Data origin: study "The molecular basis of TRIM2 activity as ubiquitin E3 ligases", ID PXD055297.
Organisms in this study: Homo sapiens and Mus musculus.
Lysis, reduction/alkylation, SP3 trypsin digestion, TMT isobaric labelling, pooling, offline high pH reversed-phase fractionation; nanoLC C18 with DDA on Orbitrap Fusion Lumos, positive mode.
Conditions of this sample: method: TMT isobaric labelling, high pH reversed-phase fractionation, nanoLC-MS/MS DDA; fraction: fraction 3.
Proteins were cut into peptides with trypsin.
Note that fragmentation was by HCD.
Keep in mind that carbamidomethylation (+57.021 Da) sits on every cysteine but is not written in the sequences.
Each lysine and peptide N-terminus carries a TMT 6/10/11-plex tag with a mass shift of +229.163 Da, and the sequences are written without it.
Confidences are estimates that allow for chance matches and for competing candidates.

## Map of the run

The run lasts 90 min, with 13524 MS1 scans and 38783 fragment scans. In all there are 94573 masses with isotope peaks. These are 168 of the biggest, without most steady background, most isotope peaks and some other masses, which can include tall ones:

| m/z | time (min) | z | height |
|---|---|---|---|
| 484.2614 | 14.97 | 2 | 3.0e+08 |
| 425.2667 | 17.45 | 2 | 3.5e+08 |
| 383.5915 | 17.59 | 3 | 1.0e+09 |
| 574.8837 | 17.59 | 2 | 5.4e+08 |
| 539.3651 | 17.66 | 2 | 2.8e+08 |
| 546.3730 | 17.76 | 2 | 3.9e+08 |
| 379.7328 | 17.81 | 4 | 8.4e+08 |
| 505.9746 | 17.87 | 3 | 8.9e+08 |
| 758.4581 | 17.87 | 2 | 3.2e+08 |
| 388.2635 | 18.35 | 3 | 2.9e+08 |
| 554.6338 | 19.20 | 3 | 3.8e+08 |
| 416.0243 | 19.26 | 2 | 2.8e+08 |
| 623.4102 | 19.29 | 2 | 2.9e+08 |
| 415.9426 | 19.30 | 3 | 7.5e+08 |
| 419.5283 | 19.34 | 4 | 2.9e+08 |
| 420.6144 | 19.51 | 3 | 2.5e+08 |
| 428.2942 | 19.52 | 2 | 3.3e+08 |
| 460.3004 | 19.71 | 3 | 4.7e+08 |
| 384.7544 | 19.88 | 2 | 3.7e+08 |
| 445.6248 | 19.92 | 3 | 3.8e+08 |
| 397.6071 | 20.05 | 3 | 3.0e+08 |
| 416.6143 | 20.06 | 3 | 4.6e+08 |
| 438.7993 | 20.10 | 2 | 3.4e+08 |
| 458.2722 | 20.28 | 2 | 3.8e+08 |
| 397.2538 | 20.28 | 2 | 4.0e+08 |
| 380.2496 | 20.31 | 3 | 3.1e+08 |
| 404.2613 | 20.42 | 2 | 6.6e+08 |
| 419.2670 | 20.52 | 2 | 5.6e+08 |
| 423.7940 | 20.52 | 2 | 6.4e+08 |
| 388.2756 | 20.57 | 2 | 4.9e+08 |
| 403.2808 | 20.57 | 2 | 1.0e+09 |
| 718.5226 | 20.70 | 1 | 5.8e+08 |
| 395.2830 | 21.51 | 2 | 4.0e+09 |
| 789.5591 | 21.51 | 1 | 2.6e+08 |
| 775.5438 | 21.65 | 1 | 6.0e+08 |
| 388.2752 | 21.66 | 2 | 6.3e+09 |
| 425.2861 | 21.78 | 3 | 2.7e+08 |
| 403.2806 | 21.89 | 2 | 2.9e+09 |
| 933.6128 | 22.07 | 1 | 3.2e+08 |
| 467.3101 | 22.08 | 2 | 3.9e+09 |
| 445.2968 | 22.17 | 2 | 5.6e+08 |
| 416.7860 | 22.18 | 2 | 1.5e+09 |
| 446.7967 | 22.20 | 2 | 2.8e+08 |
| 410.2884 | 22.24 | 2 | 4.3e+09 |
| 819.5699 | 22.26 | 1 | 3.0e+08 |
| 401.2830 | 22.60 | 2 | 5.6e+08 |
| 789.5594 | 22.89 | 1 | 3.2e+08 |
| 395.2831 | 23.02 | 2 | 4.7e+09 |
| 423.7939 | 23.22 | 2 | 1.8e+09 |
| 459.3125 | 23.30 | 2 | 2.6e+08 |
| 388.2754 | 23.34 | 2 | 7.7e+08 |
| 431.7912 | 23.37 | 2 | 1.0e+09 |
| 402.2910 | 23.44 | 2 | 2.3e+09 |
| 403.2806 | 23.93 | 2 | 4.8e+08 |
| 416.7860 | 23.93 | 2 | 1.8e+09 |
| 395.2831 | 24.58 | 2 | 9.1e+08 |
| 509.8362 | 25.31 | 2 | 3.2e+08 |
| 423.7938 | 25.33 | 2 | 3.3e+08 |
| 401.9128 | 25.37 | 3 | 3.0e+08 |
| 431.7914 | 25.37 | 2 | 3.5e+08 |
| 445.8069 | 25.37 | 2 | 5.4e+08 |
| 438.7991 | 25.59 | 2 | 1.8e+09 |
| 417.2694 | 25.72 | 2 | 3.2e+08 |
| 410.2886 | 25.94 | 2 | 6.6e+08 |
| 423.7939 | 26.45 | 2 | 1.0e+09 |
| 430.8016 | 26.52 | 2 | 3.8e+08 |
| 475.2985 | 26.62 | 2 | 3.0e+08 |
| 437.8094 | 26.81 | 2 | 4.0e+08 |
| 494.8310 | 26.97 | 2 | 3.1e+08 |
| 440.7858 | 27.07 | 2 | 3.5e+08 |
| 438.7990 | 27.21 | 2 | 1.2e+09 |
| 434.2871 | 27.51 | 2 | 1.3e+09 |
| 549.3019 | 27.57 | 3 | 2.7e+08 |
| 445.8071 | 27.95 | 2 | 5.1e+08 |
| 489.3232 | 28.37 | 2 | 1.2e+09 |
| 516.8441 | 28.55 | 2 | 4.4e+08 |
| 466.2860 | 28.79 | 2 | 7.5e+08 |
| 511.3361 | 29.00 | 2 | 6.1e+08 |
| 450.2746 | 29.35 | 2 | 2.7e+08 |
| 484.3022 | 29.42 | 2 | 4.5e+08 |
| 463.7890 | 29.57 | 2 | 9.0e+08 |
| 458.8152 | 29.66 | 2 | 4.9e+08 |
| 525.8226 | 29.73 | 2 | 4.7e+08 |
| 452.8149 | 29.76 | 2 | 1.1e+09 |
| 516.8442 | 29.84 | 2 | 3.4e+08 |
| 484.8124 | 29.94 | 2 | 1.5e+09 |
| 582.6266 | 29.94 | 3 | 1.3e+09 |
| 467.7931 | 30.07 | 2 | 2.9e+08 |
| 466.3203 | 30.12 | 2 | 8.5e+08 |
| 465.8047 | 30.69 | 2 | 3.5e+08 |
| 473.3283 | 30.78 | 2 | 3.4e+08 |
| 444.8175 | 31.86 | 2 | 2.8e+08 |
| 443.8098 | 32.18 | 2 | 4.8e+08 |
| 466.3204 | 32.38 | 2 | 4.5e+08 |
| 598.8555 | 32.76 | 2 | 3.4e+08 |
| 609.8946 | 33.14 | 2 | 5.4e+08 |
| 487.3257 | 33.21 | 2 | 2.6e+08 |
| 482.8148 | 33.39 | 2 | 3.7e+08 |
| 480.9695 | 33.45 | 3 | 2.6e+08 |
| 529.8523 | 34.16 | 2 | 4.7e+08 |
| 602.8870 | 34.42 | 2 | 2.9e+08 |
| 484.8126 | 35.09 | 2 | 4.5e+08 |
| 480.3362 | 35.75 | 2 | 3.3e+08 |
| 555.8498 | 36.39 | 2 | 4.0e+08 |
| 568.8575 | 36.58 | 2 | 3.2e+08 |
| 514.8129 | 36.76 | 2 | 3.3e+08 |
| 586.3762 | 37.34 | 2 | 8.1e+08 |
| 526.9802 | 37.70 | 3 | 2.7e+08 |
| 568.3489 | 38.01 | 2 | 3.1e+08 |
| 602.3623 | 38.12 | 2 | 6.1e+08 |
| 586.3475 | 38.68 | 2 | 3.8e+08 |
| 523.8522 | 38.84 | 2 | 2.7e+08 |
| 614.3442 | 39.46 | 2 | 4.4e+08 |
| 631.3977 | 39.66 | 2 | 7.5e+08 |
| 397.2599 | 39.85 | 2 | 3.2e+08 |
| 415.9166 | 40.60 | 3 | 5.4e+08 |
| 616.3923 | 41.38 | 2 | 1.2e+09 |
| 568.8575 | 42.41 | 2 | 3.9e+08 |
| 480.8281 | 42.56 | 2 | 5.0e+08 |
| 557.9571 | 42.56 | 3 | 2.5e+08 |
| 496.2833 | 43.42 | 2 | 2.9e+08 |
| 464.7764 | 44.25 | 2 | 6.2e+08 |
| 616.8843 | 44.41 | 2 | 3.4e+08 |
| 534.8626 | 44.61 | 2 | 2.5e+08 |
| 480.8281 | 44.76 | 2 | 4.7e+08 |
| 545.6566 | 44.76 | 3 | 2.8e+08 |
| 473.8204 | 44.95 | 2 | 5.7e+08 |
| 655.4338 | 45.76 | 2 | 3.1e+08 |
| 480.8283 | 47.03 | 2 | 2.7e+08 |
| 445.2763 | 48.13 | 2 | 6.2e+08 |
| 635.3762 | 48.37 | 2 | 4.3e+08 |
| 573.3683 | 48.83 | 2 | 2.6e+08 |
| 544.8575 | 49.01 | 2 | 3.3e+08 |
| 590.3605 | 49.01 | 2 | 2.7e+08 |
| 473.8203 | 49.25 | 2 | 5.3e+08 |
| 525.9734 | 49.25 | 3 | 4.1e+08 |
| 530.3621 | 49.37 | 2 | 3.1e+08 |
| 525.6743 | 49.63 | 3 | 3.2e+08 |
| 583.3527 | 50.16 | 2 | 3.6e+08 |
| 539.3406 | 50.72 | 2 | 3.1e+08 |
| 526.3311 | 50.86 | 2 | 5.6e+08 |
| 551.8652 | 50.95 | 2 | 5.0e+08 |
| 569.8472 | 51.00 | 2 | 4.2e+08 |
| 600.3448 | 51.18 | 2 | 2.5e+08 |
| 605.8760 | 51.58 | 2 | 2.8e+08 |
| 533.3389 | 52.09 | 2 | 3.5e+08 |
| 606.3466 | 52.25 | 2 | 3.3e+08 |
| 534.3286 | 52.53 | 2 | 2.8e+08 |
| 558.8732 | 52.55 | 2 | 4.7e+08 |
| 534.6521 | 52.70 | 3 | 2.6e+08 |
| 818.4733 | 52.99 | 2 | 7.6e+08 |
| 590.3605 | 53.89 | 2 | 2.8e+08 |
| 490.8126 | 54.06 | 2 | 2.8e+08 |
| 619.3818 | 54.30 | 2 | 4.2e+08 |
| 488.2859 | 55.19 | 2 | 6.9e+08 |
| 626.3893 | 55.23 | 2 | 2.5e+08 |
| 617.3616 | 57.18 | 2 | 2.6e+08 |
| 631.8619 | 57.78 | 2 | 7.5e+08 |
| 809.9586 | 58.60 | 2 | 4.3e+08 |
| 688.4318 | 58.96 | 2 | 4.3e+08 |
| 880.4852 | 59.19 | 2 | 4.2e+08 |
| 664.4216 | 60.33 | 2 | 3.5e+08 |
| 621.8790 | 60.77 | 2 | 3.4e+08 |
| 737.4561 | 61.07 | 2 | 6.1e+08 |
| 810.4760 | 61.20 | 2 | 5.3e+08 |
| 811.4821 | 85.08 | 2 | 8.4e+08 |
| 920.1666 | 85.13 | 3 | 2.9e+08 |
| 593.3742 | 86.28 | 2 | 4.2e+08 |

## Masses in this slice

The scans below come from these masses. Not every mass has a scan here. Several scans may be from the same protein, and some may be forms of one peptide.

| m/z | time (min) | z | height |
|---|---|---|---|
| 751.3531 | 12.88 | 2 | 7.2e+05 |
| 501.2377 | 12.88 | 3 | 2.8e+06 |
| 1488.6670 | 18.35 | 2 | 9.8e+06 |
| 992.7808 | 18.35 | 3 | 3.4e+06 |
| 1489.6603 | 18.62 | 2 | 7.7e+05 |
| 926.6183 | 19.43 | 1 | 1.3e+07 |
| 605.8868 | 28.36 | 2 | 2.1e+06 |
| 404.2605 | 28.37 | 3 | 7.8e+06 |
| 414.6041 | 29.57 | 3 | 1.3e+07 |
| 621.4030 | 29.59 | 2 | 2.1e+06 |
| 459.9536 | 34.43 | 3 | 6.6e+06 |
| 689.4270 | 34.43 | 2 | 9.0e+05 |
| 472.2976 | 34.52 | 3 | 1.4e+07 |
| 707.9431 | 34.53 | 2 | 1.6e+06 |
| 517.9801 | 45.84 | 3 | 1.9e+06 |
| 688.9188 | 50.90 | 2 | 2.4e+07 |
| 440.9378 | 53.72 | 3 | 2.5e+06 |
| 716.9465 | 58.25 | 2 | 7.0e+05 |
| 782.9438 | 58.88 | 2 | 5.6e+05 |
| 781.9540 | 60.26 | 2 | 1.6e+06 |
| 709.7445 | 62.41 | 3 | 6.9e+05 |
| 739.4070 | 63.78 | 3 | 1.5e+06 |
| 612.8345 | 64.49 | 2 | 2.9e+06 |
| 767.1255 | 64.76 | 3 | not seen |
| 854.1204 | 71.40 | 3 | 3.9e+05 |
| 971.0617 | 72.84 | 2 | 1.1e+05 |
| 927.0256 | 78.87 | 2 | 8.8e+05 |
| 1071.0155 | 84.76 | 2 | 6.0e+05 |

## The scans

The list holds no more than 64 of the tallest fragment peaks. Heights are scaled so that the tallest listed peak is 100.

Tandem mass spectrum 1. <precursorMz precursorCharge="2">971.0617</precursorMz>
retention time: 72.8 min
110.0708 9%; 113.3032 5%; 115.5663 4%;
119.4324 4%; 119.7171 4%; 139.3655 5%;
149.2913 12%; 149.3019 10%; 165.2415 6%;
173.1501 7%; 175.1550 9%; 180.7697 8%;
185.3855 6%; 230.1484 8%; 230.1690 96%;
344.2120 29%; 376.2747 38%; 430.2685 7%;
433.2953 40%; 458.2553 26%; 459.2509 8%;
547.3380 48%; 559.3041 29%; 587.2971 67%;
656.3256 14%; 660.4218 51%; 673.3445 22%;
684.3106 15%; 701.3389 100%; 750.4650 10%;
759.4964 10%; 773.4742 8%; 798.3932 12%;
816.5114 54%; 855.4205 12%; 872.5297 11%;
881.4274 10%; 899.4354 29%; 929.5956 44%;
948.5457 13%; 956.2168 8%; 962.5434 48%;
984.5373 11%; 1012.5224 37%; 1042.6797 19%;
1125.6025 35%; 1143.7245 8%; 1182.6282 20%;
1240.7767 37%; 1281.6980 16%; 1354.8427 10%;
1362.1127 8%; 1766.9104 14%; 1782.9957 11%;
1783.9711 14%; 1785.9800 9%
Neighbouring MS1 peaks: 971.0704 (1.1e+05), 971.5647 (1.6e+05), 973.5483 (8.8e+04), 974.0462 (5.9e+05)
Labelled peaks: 230.17 (intact tag), 344.21 (b1), 376.27 (y1), 433.30 (y2), 458.26 (b2), 547.34 (y3), 559.30 (a3), 587.30 (b3), 660.42 (y4), 673.34 (a4), 684.31 (b4-NH3), 701.34 (b4), 759.50 (y5), 798.39 (b5), 816.51 (y6), 881.43 (b6-H2O), 899.44 (b6), 929.60 (y7), 962.54 (precursor-NH3++), 1012.52 (b7), 1042.68 (y8), 1125.60 (b8), 1143.72 (y9), 1182.63 (b9), 1240.78 (y10), 1281.70 (b10)
Assignment: NNENPTLLGVLNGK
Probability: 99%
Protein: 1-acyl-sn-glycerol-3-phosphate acyltransferase delta (Agpat4, Q8K4X7)

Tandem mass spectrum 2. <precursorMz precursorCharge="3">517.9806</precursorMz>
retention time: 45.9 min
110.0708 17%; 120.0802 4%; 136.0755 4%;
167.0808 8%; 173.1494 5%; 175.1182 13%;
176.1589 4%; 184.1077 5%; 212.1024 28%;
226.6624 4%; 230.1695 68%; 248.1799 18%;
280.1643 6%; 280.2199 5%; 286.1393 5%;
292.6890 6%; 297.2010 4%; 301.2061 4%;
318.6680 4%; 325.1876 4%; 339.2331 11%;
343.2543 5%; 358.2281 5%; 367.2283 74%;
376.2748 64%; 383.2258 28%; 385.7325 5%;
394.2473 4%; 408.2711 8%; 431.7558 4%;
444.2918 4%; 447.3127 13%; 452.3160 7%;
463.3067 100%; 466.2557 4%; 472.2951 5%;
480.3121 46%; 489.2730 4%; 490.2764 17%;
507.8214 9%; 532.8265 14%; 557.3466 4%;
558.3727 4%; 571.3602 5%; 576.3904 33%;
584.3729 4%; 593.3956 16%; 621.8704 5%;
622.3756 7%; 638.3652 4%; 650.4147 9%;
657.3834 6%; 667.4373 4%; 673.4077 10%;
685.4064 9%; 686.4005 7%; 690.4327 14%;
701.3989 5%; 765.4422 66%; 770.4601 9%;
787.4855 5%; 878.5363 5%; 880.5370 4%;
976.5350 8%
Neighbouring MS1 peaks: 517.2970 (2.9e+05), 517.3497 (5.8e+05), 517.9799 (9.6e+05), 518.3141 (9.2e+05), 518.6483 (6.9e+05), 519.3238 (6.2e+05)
Labelled peaks: 110.07 (imm(H)), 184.11 (internal-PN-CO), 212.10 (internal-PN), 230.17 (intact tag), 286.14 (internal-LGD), 297.20 (b3++), 325.19 (internal-PNL), 339.23 (a1), 367.23 (b1), 376.27 (y1), 383.23 (b5++), 385.73 (y5-NH3++), 394.25 (y5++), 431.76 (b6++), 452.32 (a2), 463.31 (y2), 480.31 (b2), 576.39 (y3), 593.40 (b3), 650.41 (b4), 673.41 (y4-NH3), 690.43 (y4), 765.44 (b5), 770.46 (y5-NH3), 787.49 (y5), 976.54 (b7)
Assignment: HILGDPNLSK
Probability: 99%
Protein: Probable ATP-dependent RNA helicase DHX40 (Dhx40, Q6PE54)

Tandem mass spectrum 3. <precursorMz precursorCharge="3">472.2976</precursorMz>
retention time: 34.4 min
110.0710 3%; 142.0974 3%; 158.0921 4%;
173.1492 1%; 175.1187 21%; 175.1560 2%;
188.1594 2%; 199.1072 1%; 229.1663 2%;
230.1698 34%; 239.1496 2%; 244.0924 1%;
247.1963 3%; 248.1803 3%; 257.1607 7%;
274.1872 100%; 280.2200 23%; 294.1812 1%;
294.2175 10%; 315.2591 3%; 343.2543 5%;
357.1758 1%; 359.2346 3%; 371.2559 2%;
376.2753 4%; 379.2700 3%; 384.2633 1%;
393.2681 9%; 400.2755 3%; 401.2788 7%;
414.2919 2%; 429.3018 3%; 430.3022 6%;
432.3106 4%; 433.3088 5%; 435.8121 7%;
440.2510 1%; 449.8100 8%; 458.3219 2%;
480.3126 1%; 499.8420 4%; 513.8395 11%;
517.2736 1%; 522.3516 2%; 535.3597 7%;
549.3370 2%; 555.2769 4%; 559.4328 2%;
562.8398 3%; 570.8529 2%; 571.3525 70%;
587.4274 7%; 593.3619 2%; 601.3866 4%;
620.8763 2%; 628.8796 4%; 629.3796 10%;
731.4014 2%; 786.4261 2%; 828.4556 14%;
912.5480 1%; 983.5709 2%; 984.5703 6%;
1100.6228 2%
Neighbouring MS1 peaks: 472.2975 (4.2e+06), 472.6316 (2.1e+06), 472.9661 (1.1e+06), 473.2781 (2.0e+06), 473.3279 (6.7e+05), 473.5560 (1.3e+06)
Labelled peaks: 158.09 (y1-NH3), 175.12 (y1), 199.11 (internal-PT), 230.17 (intact tag), 244.09 (internal-QD), 257.16 (y2-NH3), 274.19 (y2), 294.22 (b1++), 357.18 (internal-LQD), 384.26 (b3-H2O++), 393.27 (b3++), 440.25 (internal-PTLQ), 449.81 (b4++), 513.84 (b5++), 517.27 (y4), 555.28 (internal-PTLQD), 559.43 (a1), 562.84 (b6-NH3++), 571.35 (b6++), 587.43 (b1), 731.40 (y6), 828.46 (y7)
Assignment: KPTLQDVR
Probability: 99%
Protein: General transcription factor 3C polypeptide 1 (Gtf3c1, Q8K284)

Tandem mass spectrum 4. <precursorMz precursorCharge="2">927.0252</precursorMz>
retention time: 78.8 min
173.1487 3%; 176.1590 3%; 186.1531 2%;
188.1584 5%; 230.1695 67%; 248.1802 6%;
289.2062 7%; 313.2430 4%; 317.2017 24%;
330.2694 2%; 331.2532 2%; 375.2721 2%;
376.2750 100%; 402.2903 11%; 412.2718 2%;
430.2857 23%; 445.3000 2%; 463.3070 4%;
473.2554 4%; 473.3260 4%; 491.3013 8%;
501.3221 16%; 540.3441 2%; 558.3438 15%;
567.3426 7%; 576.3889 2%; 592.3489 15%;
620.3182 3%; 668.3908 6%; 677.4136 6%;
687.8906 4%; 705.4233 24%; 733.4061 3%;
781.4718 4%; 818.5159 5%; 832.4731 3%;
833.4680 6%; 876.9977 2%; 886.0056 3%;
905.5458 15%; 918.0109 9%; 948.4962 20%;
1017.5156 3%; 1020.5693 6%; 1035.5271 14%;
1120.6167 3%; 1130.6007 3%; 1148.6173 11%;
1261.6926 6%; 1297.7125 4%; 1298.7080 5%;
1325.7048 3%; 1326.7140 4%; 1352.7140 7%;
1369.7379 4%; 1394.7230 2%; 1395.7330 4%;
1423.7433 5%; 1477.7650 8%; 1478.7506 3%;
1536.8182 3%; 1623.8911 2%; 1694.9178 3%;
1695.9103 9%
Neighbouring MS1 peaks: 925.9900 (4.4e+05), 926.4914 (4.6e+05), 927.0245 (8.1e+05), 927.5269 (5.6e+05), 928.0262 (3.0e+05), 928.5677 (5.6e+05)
Labelled peaks: 230.17 (intact tag), 289.21 (a1), 317.20 (b1), 376.28 (y1), 402.29 (a2), 412.27 (b2-H2O), 430.29 (b2), 473.33 (a3), 491.30 (y2), 501.32 (b3), 558.34 (b4), 592.35 (y3), 818.52 (y5), 833.47 (b6), 905.55 (y6), 918.01 (precursor-H2O++), 948.50 (b7), 1017.52 (b8-H2O), 1020.57 (y7), 1035.53 (b8), 1120.62 (a9), 1130.60 (b9-H2O), 1148.62 (b9), 1261.69 (b10), 1352.71 (y10), 1423.74 (y11), 1477.77 (b12)
Assignment: SLAGFQDSILTDK
Probability: 99%
Protein: Conserved oligomeric Golgi complex subunit 7 (Cog7, Q3UM29)

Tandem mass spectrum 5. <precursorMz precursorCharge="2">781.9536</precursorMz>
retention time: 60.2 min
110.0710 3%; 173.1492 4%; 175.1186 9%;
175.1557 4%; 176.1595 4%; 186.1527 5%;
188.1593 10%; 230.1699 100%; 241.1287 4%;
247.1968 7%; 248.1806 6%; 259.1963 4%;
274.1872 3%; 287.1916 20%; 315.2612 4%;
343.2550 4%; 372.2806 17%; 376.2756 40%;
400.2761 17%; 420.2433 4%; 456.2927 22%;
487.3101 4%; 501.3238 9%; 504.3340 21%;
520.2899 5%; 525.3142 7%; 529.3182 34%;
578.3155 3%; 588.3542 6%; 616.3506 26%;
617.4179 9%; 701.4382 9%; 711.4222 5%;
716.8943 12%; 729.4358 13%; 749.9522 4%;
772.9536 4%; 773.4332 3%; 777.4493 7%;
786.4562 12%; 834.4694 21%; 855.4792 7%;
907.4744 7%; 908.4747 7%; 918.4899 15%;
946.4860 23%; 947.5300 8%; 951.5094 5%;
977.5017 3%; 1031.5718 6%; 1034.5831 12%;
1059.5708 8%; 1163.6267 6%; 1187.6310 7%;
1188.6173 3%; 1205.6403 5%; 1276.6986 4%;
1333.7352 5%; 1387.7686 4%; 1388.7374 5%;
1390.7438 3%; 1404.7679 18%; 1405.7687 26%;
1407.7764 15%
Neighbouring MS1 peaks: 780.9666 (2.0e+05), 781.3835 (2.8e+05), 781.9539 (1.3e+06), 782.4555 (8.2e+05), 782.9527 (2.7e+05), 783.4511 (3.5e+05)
Labelled peaks: 230.17 (intact tag), 259.20 (a1), 287.19 (b1), 372.28 (a2), 376.28 (y1), 400.28 (b2), 487.31 (y2-NH3), 501.32 (a3), 504.33 (y2), 529.32 (b3), 588.35 (a4), 616.35 (b4), 617.42 (y3), 701.44 (a5), 711.42 (b5-H2O), 729.44 (b5), 772.95 (precursor-H2O++), 773.43 (precursor-NH3++), 777.45 (y4), 786.46 (b6), 834.47 (y5), 918.49 (a7), 946.49 (b7), 1031.57 (a8), 1034.58 (y7), 1059.57 (b8), 1163.63 (y8), 1187.63 (b9)
Assignment: GLESLGCIQK
Probability: 99%
Protein: General transcription factor 3C polypeptide 1 (Gtf3c1, Q8K284)

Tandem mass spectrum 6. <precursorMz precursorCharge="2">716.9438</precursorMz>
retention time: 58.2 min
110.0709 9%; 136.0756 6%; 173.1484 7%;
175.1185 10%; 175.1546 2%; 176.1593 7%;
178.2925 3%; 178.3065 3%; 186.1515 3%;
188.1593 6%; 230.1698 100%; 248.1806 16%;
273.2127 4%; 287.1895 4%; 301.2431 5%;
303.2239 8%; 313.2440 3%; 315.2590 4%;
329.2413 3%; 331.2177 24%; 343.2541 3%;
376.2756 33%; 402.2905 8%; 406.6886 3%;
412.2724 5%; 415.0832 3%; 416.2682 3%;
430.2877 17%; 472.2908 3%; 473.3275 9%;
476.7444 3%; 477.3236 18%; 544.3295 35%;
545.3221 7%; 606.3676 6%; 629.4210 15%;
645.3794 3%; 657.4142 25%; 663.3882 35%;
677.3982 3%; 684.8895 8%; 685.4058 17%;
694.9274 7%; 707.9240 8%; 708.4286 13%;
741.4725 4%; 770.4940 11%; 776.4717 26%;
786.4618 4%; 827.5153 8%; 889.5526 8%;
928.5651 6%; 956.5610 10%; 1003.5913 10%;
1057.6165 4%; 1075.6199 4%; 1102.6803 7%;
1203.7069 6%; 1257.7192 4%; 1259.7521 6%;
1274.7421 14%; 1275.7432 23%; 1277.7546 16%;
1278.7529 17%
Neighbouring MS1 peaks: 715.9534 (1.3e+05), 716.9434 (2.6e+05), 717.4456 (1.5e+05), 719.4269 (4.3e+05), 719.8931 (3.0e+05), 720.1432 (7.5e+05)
Labelled peaks: 230.17 (intact tag), 303.22 (a1), 331.22 (b1), 376.28 (y1), 402.29 (a2), 412.27 (b2-H2O), 430.29 (b2), 477.32 (y2), 544.33 (b3), 606.37 (y3), 629.42 (a4), 645.38 (y4-H2O), 657.41 (b4), 663.39 (y4), 708.43 (precursor-NH3++), 770.49 (b5), 776.47 (y5), 827.52 (b6), 889.55 (y6), 928.57 (a7), 956.56 (b7), 1003.59 (y7), 1057.62 (b8)
Assignment: TVNILGETK
Probability: 99%
Protein: Activity-dependent neuroprotector homeobox protein 2 (Adnp2, Q8CHC8)

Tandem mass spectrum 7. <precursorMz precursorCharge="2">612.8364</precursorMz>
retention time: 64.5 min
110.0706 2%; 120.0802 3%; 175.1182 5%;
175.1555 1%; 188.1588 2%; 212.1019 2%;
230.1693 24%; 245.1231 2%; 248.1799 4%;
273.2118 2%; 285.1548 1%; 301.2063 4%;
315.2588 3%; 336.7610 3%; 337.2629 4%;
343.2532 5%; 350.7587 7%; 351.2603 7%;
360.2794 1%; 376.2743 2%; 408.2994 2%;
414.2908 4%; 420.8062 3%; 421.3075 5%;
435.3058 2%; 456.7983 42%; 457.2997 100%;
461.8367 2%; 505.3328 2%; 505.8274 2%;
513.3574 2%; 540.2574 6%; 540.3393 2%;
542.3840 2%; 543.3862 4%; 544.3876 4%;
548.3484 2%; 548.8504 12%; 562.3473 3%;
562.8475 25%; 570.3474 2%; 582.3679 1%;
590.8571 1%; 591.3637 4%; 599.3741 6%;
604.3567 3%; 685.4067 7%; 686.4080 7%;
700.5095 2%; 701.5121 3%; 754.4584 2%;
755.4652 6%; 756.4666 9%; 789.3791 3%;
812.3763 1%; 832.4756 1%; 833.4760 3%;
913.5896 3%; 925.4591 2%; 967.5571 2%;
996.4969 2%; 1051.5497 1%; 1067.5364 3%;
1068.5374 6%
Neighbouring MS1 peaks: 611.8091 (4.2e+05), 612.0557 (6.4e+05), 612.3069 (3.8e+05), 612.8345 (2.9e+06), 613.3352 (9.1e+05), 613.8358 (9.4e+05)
Labelled peaks: 120.08 (imm(F)), 175.12 (y1), 230.17 (intact tag), 245.12 (y2-NH3), 273.21 (a1), 301.21 (b1), 414.29 (b2), 513.36 (b3), 540.26 (y4), 685.41 (b5), 832.48 (b6)
Assignment: ALVGDFMSR
Probability: 90%
Protein: General transcription factor 3C polypeptide 1 (Gtf3c1, Q8K284)

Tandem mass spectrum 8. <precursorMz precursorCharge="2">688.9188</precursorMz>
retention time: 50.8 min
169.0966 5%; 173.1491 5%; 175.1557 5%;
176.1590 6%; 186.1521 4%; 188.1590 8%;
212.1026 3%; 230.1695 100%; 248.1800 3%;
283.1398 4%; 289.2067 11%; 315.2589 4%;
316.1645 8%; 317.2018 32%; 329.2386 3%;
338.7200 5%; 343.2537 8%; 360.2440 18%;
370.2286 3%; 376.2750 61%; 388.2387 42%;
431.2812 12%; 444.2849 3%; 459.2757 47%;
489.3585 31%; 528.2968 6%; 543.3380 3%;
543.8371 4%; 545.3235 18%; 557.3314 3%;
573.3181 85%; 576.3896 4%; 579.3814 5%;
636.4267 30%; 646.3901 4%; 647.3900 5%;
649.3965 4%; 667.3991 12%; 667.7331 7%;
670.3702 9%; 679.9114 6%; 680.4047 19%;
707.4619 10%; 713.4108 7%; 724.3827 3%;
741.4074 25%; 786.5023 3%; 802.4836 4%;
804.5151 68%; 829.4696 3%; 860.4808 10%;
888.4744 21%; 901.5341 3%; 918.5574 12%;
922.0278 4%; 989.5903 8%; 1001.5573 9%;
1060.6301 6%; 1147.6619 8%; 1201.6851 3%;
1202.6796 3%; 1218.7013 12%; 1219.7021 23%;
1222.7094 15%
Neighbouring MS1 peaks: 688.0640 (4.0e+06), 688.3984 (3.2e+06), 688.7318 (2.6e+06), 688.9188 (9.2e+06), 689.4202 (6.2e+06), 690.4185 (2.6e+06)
Labelled peaks: 169.10 (internal-PA), 212.10 (internal-NP), 230.17 (intact tag), 283.14 (internal-ANP), 289.21 (a1), 316.16 (internal-PAF), 317.20 (b1), 360.24 (a2), 370.23 (b2-H2O), 376.28 (y1), 388.24 (b2), 431.28 (a3), 459.28 (b3), 489.36 (y2), 545.32 (a4), 573.32 (b4), 636.43 (y3), 670.37 (b5), 679.91 (precursor-H2O++), 680.40 (precursor-NH3++), 707.46 (y4), 713.41 (a6), 724.38 (b6-NH3), 741.41 (b6), 804.52 (y5), 860.48 (a7), 888.47 (b7), 901.53 (y6-NH3), 918.56 (y6), 989.59 (y7), 1001.56 (b8), 1060.63 (y8)
Assignment: SAANPAFLK
Probability: 99%
Protein: Nuclear pore complex protein Nup88 (Nup88, Q8CEC0)

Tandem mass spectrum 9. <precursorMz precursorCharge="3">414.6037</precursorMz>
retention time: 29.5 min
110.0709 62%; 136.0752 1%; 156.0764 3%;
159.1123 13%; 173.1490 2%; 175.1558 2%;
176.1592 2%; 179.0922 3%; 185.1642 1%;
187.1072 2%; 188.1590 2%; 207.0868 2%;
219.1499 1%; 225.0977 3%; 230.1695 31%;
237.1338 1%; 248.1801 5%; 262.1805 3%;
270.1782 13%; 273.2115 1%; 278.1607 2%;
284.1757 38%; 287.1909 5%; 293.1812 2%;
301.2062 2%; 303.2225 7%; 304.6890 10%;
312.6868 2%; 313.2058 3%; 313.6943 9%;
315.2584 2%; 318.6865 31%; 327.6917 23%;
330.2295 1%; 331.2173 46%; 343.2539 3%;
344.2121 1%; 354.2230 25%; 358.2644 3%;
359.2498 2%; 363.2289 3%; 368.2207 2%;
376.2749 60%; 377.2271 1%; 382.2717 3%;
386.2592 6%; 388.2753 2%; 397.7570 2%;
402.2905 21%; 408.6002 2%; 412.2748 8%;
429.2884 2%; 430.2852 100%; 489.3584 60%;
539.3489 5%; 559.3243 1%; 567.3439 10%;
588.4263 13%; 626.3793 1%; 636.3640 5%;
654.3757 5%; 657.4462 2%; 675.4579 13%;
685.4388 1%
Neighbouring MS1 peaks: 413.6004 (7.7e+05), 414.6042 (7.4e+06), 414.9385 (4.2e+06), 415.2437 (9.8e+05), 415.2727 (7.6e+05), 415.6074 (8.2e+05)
Labelled peaks: 110.07 (imm(H)), 159.11 (internal-SV-CO), 187.11 (internal-SV), 207.09 (internal-HS-H2O), 225.10 (internal-HS), 230.17 (intact tag), 237.13 (internal-VH), 284.18 (b3++), 303.22 (a1), 318.69 (b4-H2O++), 327.69 (b4++), 331.22 (b1), 358.26 (y1-H2O), 359.25 (y1-NH3), 368.22 (b5-H2O++), 376.27 (y1), 377.23 (b5++), 397.76 (y5-H2O++), 402.29 (a2), 408.60 (precursor-H2O+++), 412.27 (b2-H2O), 430.29 (b2), 489.36 (y2), 539.35 (a3), 567.34 (b3), 588.43 (y3), 626.38 (a4), 636.36 (b4-H2O), 654.38 (b4), 657.45 (y4-H2O), 675.46 (y4)
Assignment: TVHSVIK
Probability: 99%
Protein: N-acetylgalactosaminyltransferase 7 (Galnt7, Q80VA0)

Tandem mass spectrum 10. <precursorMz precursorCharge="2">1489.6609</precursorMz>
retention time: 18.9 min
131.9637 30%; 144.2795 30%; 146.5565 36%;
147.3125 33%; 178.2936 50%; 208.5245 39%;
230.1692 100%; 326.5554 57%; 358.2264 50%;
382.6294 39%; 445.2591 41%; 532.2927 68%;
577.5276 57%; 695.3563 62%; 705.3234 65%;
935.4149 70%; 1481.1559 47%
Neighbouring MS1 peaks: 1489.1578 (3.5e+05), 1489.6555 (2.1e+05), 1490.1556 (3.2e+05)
Labelled peaks: 230.17 (intact tag), 358.23 (b1), 445.26 (b2), 532.29 (b3), 695.36 (b4), 705.32 (y8), 935.41 (y10)
Assignment: QSSYGQQSYNNQGQQN(deam)TESSGGQGGR selected as M+1
Probability: 50%
Protein: TAF15 RNA polymerase II, TATA box binding protein (TBP)-associated factor (Taf15, Q8BQ46), if the peptide is right

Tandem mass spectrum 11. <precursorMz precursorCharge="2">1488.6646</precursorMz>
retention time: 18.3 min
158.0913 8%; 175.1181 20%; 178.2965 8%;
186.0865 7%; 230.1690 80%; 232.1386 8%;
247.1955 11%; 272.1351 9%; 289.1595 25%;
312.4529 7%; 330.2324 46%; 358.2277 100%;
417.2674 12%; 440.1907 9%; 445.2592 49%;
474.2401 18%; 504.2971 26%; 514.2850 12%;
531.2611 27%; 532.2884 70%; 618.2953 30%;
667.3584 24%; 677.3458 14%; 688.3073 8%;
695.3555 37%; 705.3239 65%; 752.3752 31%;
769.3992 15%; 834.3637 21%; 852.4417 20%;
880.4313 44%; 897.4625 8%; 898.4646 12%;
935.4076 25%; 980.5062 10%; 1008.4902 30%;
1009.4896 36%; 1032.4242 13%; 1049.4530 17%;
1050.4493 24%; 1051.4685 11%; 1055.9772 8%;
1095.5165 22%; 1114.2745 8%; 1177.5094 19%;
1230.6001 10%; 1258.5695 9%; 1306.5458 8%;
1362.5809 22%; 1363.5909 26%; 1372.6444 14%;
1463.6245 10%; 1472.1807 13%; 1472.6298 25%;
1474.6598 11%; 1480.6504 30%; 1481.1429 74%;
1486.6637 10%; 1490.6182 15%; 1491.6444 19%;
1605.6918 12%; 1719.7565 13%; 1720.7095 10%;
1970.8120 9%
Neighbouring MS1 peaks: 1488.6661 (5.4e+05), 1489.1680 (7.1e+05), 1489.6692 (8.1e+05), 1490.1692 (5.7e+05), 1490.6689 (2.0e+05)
Labelled peaks: 158.09 (y1-NH3), 175.12 (y1), 186.09 (internal-GQ), 230.17 (intact tag), 232.14 (y2), 272.14 (y3-NH3), 289.16 (y3), 330.23 (a1), 358.23 (b1), 417.27 (a2), 445.26 (b2), 474.24 (y5), 504.30 (a3), 514.29 (b3-H2O), 531.26 (y6), 532.29 (b3), 618.30 (y7), 667.36 (a4), 677.35 (b4-H2O), 688.31 (y8-NH3), 695.36 (b4), 705.32 (y8), 752.38 (b5), 834.36 (y9), 852.44 (a6), 880.43 (b6), 935.41 (y10), 1008.49 (b7), 1009.49 (b7 isotope), 1032.42 (y11-NH3), 1049.45 (y11), 1095.52 (b8), 1177.51 (y12), 1258.57 (b9), 1362.58 (y14), 1363.59 (y14 isotope), 1372.64 (b10), 1472.63 (y15-H2O), 1486.66 (b11)
Assignment: QSSYGQQSYNNQGQQNTESSGGQGGR
Probability: 99%
Protein: TAF15 RNA polymerase II, TATA box binding protein (TBP)-associated factor (Taf15, Q8BQ46)

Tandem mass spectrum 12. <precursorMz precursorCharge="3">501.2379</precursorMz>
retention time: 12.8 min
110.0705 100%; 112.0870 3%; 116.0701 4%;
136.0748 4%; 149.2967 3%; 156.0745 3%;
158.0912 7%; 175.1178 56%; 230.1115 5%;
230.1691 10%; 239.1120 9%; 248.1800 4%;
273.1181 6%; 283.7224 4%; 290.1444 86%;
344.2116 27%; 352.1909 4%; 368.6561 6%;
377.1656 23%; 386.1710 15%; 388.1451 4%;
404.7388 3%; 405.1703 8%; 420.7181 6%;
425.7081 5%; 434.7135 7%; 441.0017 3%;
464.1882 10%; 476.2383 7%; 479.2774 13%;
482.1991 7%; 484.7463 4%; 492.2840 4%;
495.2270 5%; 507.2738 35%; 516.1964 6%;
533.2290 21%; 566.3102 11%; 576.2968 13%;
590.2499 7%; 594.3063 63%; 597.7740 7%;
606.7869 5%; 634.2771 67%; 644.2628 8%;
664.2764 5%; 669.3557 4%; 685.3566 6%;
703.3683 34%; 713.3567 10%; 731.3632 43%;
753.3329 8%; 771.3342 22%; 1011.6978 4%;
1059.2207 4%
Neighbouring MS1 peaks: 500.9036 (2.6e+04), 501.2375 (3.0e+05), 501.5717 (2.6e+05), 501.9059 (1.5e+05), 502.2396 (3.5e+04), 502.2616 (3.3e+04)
Labelled peaks: 110.07 (imm(H)), 112.09 (imm(R-NH3)), 136.07 (imm(Y)), 158.09 (y1-NH3), 175.12 (y1), 230.11 (internal-TQ), 230.17 (intact tag), 239.11 (internal-HT), 273.12 (y2-NH3), 290.14 (y2), 344.21 (b1), 377.17 (y6-H2O++), 386.17 (y6++), 388.15 (y3-NH3), 405.17 (y3), 425.71 (b5-H2O++), 434.71 (b5++), 479.28 (a2), 482.20 (internal-HTQD), 495.23 (precursor-H2O+++), 507.27 (b2), 533.23 (y4), 566.31 (a3), 576.30 (b3-H2O), 594.31 (b3), 597.77 (b8-H2O++), 634.28 (y5), 703.37 (a4), 713.36 (b4-H2O), 731.36 (b4), 771.33 (y6)
Assignment: NYSHHTQDDR
Probability: 99%
Protein: TAF15 RNA polymerase II, TATA box binding protein (TBP)-associated factor (Taf15, Q8BQ46)

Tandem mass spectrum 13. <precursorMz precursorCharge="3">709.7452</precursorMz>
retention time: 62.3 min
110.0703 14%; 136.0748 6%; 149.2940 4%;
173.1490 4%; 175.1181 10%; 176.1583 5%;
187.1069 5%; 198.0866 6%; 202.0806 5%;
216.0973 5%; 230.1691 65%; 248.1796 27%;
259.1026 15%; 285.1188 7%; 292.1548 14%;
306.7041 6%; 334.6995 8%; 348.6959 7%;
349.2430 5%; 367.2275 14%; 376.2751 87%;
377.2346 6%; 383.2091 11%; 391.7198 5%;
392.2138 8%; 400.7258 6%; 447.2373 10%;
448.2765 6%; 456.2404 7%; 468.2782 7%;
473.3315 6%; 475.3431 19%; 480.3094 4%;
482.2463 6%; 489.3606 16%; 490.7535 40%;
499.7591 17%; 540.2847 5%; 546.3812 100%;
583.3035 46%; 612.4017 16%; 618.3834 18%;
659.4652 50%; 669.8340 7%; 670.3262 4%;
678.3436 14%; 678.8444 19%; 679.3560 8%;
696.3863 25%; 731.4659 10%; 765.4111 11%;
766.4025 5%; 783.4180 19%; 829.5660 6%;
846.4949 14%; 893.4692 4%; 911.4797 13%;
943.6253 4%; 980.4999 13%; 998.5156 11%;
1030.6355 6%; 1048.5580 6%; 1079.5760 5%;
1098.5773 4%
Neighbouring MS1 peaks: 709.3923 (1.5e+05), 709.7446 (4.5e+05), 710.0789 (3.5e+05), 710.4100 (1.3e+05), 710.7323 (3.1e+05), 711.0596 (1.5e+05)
Labelled peaks: 110.07 (imm(H)), 187.11 (internal-SV), 198.09 (internal-SQ-H2O), 202.08 (internal-SN), 216.10 (internal-SQ), 230.17 (intact tag), 259.10 (internal-SNG), 292.15 (b3++), 348.70 (b4++), 367.23 (b1), 376.28 (y1), 383.21 (b5-H2O++), 392.21 (b5++), 447.24 (b6-H2O++), 456.24 (b6++), 468.28 (b2), 489.36 (y2), 490.75 (b7-H2O++), 499.76 (b7++), 540.28 (b8-H2O++), 546.38 (y3), 583.30 (b3), 659.47 (y4), 669.83 (b11-NH3++), 678.34 (b11++), 678.84 (b11++ isotope), 696.39 (b4), 765.41 (b5-H2O), 783.42 (b5), 829.57 (y6), 893.47 (b6-H2O), 911.48 (b6), 943.63 (y7), 980.50 (b7-H2O), 998.52 (b7), 1030.64 (y8), 1079.58 (b8-H2O)
Assignment: HTDISQSVSNGLIGIK
Probability: 99%
Protein: Anaphase-promoting complex subunit 4 (Anapc4, Q91W96)
Another precursor seems to contribute: FAVALDSDQNNIHVK (3+), giving 448.28 (b2), 475.34 (y2), 612.40 (y3), 618.38 (b4), 731.47 (b5), 846.49 (b6), 1048.56 (b8)

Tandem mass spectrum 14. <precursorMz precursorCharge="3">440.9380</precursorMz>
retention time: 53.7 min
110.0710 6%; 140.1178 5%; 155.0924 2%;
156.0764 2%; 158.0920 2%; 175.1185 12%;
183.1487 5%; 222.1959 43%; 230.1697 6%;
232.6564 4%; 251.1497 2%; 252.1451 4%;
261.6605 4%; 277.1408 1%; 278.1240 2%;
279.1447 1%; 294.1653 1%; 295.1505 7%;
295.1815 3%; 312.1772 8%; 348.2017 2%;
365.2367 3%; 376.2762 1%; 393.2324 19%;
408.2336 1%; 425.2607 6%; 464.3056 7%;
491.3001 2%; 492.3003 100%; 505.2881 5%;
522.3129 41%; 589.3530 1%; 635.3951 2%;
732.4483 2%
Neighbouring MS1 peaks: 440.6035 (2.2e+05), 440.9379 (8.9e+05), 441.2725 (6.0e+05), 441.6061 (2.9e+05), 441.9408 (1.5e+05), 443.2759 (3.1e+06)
Labelled peaks: 110.07 (imm(H)), 158.09 (y1-NH3), 175.12 (y1), 230.17 (intact tag), 251.15 (internal-IH), 261.66 (y4++), 294.17 (y2-H2O), 295.15 (y2-NH3), 312.18 (y2), 348.20 (internal-PIH), 365.24 (a1), 393.23 (b1), 408.23 (y3-NH3), 425.26 (y3), 464.31 (a2), 492.30 (b2), 505.29 (y4-NH3), 522.31 (y4), 589.35 (b3), 635.40 (y5), 732.45 (y6)
Assignment: YVPPIPIHR
Probability: 99%
Protein: General transcription factor 3C polypeptide 1 (Gtf3c1, Q8K284)

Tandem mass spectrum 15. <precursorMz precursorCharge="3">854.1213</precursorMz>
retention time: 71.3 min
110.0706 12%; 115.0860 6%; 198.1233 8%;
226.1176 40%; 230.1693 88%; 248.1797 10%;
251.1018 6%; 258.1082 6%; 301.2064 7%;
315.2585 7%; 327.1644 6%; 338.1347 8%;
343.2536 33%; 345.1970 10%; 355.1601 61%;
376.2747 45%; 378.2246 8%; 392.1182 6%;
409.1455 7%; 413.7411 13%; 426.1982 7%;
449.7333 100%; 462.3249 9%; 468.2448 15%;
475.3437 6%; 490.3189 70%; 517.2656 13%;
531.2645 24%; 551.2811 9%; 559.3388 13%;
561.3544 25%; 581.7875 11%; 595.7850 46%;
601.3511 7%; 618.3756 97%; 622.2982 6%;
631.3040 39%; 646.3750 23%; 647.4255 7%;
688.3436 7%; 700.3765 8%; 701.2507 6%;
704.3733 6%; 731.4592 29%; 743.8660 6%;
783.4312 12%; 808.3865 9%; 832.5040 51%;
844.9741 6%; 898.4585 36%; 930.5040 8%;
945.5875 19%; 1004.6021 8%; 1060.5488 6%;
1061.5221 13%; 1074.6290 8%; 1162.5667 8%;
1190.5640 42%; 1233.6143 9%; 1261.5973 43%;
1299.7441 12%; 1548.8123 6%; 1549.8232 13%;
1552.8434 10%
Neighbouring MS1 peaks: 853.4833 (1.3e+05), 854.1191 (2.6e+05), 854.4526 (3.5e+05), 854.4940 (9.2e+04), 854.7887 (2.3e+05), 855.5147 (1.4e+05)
Labelled peaks: 110.07 (imm(H)), 198.12 (internal-PQ-CO), 226.12 (internal-PQ), 230.17 (intact tag), 258.11 (internal-QE), 315.26 (a1), 343.25 (b1), 355.16 (internal-PQE), 376.27 (y1), 409.15 (internal-S(-h2o)SHD), 426.20 (internal-EAPQ), 449.73 (b6++), 462.32 (a2), 468.24 (internal-PQEI), 490.32 (b2), 531.26 (b7++), 559.34 (b3), 561.35 (y3), 595.79 (b8++), 601.35 (y4-NH3), 618.38 (y4), 622.30 (b9-H2O++), 631.30 (b9++), 646.38 (b4), 731.46 (y5), 743.87 (b11++), 783.43 (b5), 808.39 (b12++), 832.50 (y6), 898.46 (b6), 945.59 (y7), 1061.52 (b7), 1074.63 (y8), 1162.57 (a8), 1190.56 (b8), 1233.61 (a9), 1261.60 (b9), 1299.74 (y10)
Assignment: LFS(-h2o)SHDYEAPQEITLGANK
Probability: 75%
Also possible: LFSS(-h2o)HDYEAPQEITLGANK, 10%
Same sequence; the site is what is uncertain.
Protein: Peptidyl-prolyl cis-trans isomerase FKBP10 (Fkbp10, Q61576)

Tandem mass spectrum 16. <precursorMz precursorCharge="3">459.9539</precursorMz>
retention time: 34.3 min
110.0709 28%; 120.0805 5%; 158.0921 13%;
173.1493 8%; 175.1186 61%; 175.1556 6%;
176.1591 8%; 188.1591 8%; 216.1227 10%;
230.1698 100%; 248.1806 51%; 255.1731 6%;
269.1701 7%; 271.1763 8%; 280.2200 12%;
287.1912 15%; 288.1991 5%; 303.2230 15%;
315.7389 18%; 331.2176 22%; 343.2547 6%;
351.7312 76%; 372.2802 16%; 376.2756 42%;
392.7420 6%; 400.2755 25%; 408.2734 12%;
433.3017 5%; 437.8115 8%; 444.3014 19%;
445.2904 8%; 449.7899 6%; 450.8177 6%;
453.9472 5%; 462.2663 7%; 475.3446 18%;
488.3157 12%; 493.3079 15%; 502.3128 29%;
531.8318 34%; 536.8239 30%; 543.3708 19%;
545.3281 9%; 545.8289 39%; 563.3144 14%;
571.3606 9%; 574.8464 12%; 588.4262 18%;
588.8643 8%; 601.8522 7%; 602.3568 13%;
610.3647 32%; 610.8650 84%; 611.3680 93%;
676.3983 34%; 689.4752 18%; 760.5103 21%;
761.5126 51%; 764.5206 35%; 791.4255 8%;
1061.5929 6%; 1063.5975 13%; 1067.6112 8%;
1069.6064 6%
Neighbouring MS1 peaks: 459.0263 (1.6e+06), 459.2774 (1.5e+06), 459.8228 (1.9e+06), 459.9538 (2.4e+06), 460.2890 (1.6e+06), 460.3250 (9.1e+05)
Labelled peaks: 158.09 (y1-NH3), 175.12 (y1), 230.17 (intact tag), 271.18 (y2-NH3), 288.20 (y2), 351.73 (b2++), 408.27 (b3++), 449.79 (b4-H2O++), 453.95 (precursor-H2O+++), 462.27 (y4), 493.31 (b5-H2O++), 502.31 (b5++), 536.82 (b6-H2O++), 545.83 (b6++), 563.31 (y5), 676.40 (y6), 791.43 (y7)
Assignment: KDITSSIR
Probability: 99%
Protein: General transcription factor 3C polypeptide 1 (Gtf3c1, Q8K284)

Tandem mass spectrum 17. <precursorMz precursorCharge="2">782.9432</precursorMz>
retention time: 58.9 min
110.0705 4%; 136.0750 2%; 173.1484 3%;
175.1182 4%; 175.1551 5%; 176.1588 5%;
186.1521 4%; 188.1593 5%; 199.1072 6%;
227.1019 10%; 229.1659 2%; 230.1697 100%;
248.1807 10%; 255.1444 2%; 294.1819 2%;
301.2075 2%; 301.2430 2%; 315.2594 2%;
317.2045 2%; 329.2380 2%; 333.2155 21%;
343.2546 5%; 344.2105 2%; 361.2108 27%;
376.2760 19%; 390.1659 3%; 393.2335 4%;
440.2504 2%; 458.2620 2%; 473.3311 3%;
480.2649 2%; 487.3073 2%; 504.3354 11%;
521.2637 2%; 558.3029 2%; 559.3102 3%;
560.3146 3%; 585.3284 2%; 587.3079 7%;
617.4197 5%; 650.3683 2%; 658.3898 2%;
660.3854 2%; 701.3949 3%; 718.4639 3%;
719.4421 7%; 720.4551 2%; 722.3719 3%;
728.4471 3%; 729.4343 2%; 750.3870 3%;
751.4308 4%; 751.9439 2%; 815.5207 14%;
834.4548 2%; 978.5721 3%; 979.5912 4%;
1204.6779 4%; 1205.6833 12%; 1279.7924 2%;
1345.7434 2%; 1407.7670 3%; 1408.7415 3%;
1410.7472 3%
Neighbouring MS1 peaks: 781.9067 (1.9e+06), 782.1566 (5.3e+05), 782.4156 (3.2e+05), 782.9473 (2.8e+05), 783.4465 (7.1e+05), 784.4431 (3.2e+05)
Labelled peaks: 136.08 (imm(Y)), 230.17 (intact tag), 333.22 (a1), 361.21 (b1), 376.28 (y1), 390.17 (internal-PEY), 440.25 (b2-H2O), 458.26 (b2), 487.31 (y2-NH3), 504.34 (y2), 559.31 (a3), 587.31 (b3), 617.42 (y3), 718.46 (y4), 815.52 (y5), 978.57 (y6), 1204.68 (y8)
Assignment: MPEYPTLQK
Probability: 99%
Protein: Cyclin-dependent kinase 19 (Cdk19, Q8BWD8)

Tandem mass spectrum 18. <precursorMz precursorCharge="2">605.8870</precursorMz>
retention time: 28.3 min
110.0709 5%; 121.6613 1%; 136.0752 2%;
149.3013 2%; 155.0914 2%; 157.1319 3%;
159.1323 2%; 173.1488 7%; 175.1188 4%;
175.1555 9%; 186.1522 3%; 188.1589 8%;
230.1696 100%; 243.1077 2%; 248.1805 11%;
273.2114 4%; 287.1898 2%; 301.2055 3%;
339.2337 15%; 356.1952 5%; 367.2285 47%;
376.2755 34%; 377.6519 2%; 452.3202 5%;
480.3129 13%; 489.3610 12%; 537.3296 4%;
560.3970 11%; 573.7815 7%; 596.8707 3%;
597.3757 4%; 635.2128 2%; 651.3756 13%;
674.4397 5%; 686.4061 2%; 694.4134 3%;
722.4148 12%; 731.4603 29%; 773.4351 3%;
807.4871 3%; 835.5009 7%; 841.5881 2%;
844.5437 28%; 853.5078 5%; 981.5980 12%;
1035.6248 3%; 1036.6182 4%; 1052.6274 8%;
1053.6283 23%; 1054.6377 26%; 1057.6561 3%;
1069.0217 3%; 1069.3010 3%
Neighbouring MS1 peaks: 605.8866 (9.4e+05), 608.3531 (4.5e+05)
Labelled peaks: 110.07 (imm(H)), 230.17 (intact tag), 243.11 (internal-GNA), 339.23 (a1), 356.20 (internal-LGNA), 367.23 (b1), 376.28 (y1), 452.32 (a2), 480.31 (b2), 489.36 (y2), 537.33 (b3), 560.40 (y3), 597.38 (precursor-NH3++), 651.38 (b4), 674.44 (y4), 722.41 (b5), 731.46 (y5), 835.50 (b6), 844.54 (y6)
Assignment: HLGNAIK
Probability: 99%
Protein: Nuclear pore complex protein Nup88 (Nup88, Q8CEC0)

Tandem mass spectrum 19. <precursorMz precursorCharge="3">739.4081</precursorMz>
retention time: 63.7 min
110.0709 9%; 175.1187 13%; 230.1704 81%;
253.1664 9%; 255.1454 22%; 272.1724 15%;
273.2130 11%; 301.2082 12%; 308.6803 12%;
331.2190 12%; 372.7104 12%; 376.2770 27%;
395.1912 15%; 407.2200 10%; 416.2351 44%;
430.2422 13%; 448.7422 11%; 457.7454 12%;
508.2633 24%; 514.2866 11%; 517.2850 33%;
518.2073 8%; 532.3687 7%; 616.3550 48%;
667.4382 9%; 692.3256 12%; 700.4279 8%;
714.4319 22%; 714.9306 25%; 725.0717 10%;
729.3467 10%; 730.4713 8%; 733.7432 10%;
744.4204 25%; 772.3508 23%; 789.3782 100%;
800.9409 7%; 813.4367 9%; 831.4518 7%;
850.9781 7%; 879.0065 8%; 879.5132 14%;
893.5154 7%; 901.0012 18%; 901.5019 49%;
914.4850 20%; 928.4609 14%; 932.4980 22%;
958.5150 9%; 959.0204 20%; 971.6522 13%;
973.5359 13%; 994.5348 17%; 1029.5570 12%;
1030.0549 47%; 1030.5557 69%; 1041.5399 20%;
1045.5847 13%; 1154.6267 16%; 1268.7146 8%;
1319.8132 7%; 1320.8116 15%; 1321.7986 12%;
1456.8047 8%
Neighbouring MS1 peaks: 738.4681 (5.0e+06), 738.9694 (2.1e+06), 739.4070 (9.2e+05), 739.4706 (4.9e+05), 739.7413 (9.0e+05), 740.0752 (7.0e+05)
Labelled peaks: 175.12 (y1), 230.17 (intact tag), 255.15 (y2-NH3), 272.17 (y2), 273.21 (a1), 301.21 (b1), 395.19 (y6++), 416.24 (b2), 517.29 (b3), 518.21 (internal-PPYC), 616.36 (b4), 692.33 (y5), 714.43 (b11++), 714.93 (b11++ isotope), 733.74 (precursor-NH3+++), 744.42 (b5), 772.35 (y6-NH3), 789.38 (y6), 800.94 (y13++), 813.44 (b6-H2O), 831.45 (b6), 901.00 (y15++), 914.49 (b7-H2O), 928.46 (y7-NH3), 932.50 (b7), 958.52 (y16++), 1041.54 (y8-NH3), 1045.58 (b8), 1154.63 (y9-NH3)
Assignment: ADTVQSTILLRPPYCPR
Probability: 99%
Protein: Peptidyl-prolyl cis-trans isomerase FKBP10 (Fkbp10, Q61576)

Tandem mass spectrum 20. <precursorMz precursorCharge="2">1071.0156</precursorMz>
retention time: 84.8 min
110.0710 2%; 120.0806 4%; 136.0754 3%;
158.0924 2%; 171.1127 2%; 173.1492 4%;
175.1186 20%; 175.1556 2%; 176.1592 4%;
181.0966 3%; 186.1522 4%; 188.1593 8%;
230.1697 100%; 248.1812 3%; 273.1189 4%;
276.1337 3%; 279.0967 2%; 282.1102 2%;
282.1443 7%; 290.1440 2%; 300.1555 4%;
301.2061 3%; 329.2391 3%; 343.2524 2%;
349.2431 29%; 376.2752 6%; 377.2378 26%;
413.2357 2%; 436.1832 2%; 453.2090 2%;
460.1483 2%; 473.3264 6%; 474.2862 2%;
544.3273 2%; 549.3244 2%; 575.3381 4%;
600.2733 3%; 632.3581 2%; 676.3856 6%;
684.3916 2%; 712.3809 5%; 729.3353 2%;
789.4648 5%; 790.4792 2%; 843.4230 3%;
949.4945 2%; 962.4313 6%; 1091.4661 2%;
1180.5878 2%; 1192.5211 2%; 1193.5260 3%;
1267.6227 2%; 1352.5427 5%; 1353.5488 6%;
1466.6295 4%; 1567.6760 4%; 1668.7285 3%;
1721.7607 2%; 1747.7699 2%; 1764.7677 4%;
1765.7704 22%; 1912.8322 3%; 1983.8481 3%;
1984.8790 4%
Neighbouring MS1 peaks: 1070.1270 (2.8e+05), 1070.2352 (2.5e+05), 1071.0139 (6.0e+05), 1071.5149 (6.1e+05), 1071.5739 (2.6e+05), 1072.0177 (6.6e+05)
Labelled peaks: 120.08 (imm(F)), 136.08 (imm(Y)), 158.09 (y1-NH3), 175.12 (y1), 230.17 (intact tag), 273.12 (y2-NH3), 282.14 (internal-PTT-H2O), 290.14 (y2), 300.16 (internal-PTT), 349.24 (a1), 377.24 (b1), 413.24 (internal-PTTI), 436.18 (y3-NH3), 453.21 (y3), 474.29 (b2), 575.34 (b3), 600.27 (y4), 676.39 (b4), 789.46 (b5), 949.49 (b6), 962.43 (y7), 1091.47 (y8), 1192.52 (y9), 1352.54 (y10), 1353.55 (y10 isotope), 1747.77 (y14-NH3), 1764.77 (y14)
Assignment: FPTTICTESFQFYDR
Probability: 99%
Protein: General transcription factor 3C polypeptide 1 (Gtf3c1, Q8K284)

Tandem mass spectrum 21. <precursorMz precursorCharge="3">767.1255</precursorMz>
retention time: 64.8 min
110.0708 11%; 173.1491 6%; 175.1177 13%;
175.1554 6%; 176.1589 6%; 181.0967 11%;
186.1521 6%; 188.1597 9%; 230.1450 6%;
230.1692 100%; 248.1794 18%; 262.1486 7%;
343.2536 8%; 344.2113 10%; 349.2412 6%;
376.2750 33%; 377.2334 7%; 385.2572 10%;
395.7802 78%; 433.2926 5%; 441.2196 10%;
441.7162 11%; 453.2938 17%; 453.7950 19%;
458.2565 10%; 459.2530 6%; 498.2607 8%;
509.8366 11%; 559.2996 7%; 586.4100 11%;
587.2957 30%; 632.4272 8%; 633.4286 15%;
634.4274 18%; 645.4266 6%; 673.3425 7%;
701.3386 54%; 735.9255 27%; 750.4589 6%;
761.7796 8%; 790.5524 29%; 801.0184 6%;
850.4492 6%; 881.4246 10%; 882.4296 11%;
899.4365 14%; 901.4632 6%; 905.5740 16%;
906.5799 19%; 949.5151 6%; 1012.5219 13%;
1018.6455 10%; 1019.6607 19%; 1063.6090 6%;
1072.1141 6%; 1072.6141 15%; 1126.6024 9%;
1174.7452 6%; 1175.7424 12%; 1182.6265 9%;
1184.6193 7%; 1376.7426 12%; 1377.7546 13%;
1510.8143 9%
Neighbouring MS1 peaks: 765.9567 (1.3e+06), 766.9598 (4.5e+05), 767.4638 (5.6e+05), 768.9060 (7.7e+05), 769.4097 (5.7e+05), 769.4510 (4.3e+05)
Against scan 1, the neutral mass is about 358.25 Da heavier. Shared peaks include that scan's b1, b2, b3, b4, b6, b7, b9 and y1. Moved by the same mass: that scan's y3 to 905.57 (y4 here), y6 to 1174.75 (y7 here).
Labelled peaks: 230.17 (intact tag), 344.21 (b1), 376.28 (y1), 395.78 (y3++), 453.29 (y4++), 453.80 (y4++ isotope), 458.26 (b2), 509.84 (y5++), 559.30 (a3), 587.30 (b3), 673.34 (a4), 701.34 (b4), 790.55 (y3), 881.42 (b6-H2O), 882.43 (b6-H2O isotope), 899.44 (b6), 905.57 (y4), 1012.52 (b7), 1174.75 (y7), 1182.63 (b9), 1377.75 (b11-NH3)
Assignment: NNENPTLLGVLN(deam)GKK
Probability: 99%
Protein: 1-acyl-sn-glycerol-3-phosphate acyltransferase delta (Agpat4, Q8K4X7)

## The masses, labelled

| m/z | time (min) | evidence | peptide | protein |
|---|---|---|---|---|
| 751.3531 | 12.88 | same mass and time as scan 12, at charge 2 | NYSHHTQDDR | Taf15 |
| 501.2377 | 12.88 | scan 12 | NYSHHTQDDR | Taf15 |
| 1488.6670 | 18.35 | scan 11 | QSSYGQQSYNNQGQQNTESSGGQGGR | Taf15 |
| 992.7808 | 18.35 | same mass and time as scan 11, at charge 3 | QSSYGQQSYNNQGQQNTESSGGQGGR | Taf15 |
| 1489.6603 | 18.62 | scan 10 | QSSYGQQSYNNQGQQN(deam)TESSGGQGGR selected as M+1 (uncertain) | Taf15, if the peptide is right |
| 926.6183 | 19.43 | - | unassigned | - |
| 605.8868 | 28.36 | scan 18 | HLGNAIK | Nup88 |
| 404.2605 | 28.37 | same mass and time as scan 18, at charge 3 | HLGNAIK | Nup88 |
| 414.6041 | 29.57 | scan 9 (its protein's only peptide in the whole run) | TVHSVIK | Galnt7 (rests on one peptide) |
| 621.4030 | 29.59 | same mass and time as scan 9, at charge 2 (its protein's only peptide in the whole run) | TVHSVIK | Galnt7 (rests on one peptide) |
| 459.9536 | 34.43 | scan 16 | KDITSSIR | Gtf3c1 |
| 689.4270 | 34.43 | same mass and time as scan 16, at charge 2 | KDITSSIR | Gtf3c1 |
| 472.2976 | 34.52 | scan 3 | KPTLQDVR | Gtf3c1 |
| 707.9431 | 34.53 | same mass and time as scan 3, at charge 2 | KPTLQDVR | Gtf3c1 |
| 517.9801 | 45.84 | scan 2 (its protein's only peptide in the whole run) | HILGDPNLSK | Dhx40 (rests on one peptide) |
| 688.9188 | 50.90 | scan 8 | SAANPAFLK | Nup88 |
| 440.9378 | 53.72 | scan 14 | YVPPIPIHR | Gtf3c1 |
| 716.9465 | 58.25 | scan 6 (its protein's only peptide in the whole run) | TVNILGETK | Adnp2 (rests on one peptide) |
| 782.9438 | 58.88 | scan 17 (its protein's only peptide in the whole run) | MPEYPTLQK | Cdk19 (rests on one peptide) |
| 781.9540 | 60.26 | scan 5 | GLESLGCIQK | Gtf3c1 |
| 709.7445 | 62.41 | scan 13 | HTDISQSVSNGLIGIK | Anapc4 |
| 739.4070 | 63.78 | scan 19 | ADTVQSTILLRPPYCPR | Fkbp10 |
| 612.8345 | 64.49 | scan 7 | ALVGDFMSR | Gtf3c1 |
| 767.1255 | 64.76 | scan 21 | NNENPTLLGVLN(deam)GKK | Agpat4 |
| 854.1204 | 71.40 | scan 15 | LFS(-h2o)SHDYEAPQEITLGANK (site uncertain) | Fkbp10 |
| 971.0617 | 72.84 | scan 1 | NNENPTLLGVLNGK | Agpat4 |
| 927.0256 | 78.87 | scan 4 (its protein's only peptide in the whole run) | SLAGFQDSILTDK | Cog7 (rests on one peptide) |
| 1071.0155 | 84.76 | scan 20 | FPTTICTESFQFYDR | Gtf3c1 |

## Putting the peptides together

- Scans 1 and 21: 2 peptides of 1-acyl-sn-glycerol-3-phosphate acyltransferase delta (Agpat4, Q8K4X7). These scans cover residues 234-248 of its 378 residues.
- Scans 3, 5, 7, 14, 16 and 20: 6 peptides of General transcription factor 3C polypeptide 1 (Gtf3c1, Q8K284). These scans cover residues 121-128, 884-892, 1339-1347, 1509-1523, 1879-1886 and 2027-2036 of its 2101 residues.
- Scans 8 and 18: 2 peptides of Nuclear pore complex protein Nup88 (Nup88, Q8CEC0). These scans cover residues 541-549 and 686-692 of its 753 residues.
- Scans 11 and 12: 2 peptides of TAF15 RNA polymerase II, TATA box binding protein (TBP)-associated factor (Taf15, Q8BQ46). These scans cover residues 75-100 and 153-162 of its 557 residues. Scan 10 may belong here too.
- Scans 15 and 19: 2 peptides of Peptidyl-prolyl cis-trans isomerase FKBP10 (Fkbp10, Q61576). These scans cover residues 152-168 and 415-433 of its 581 residues.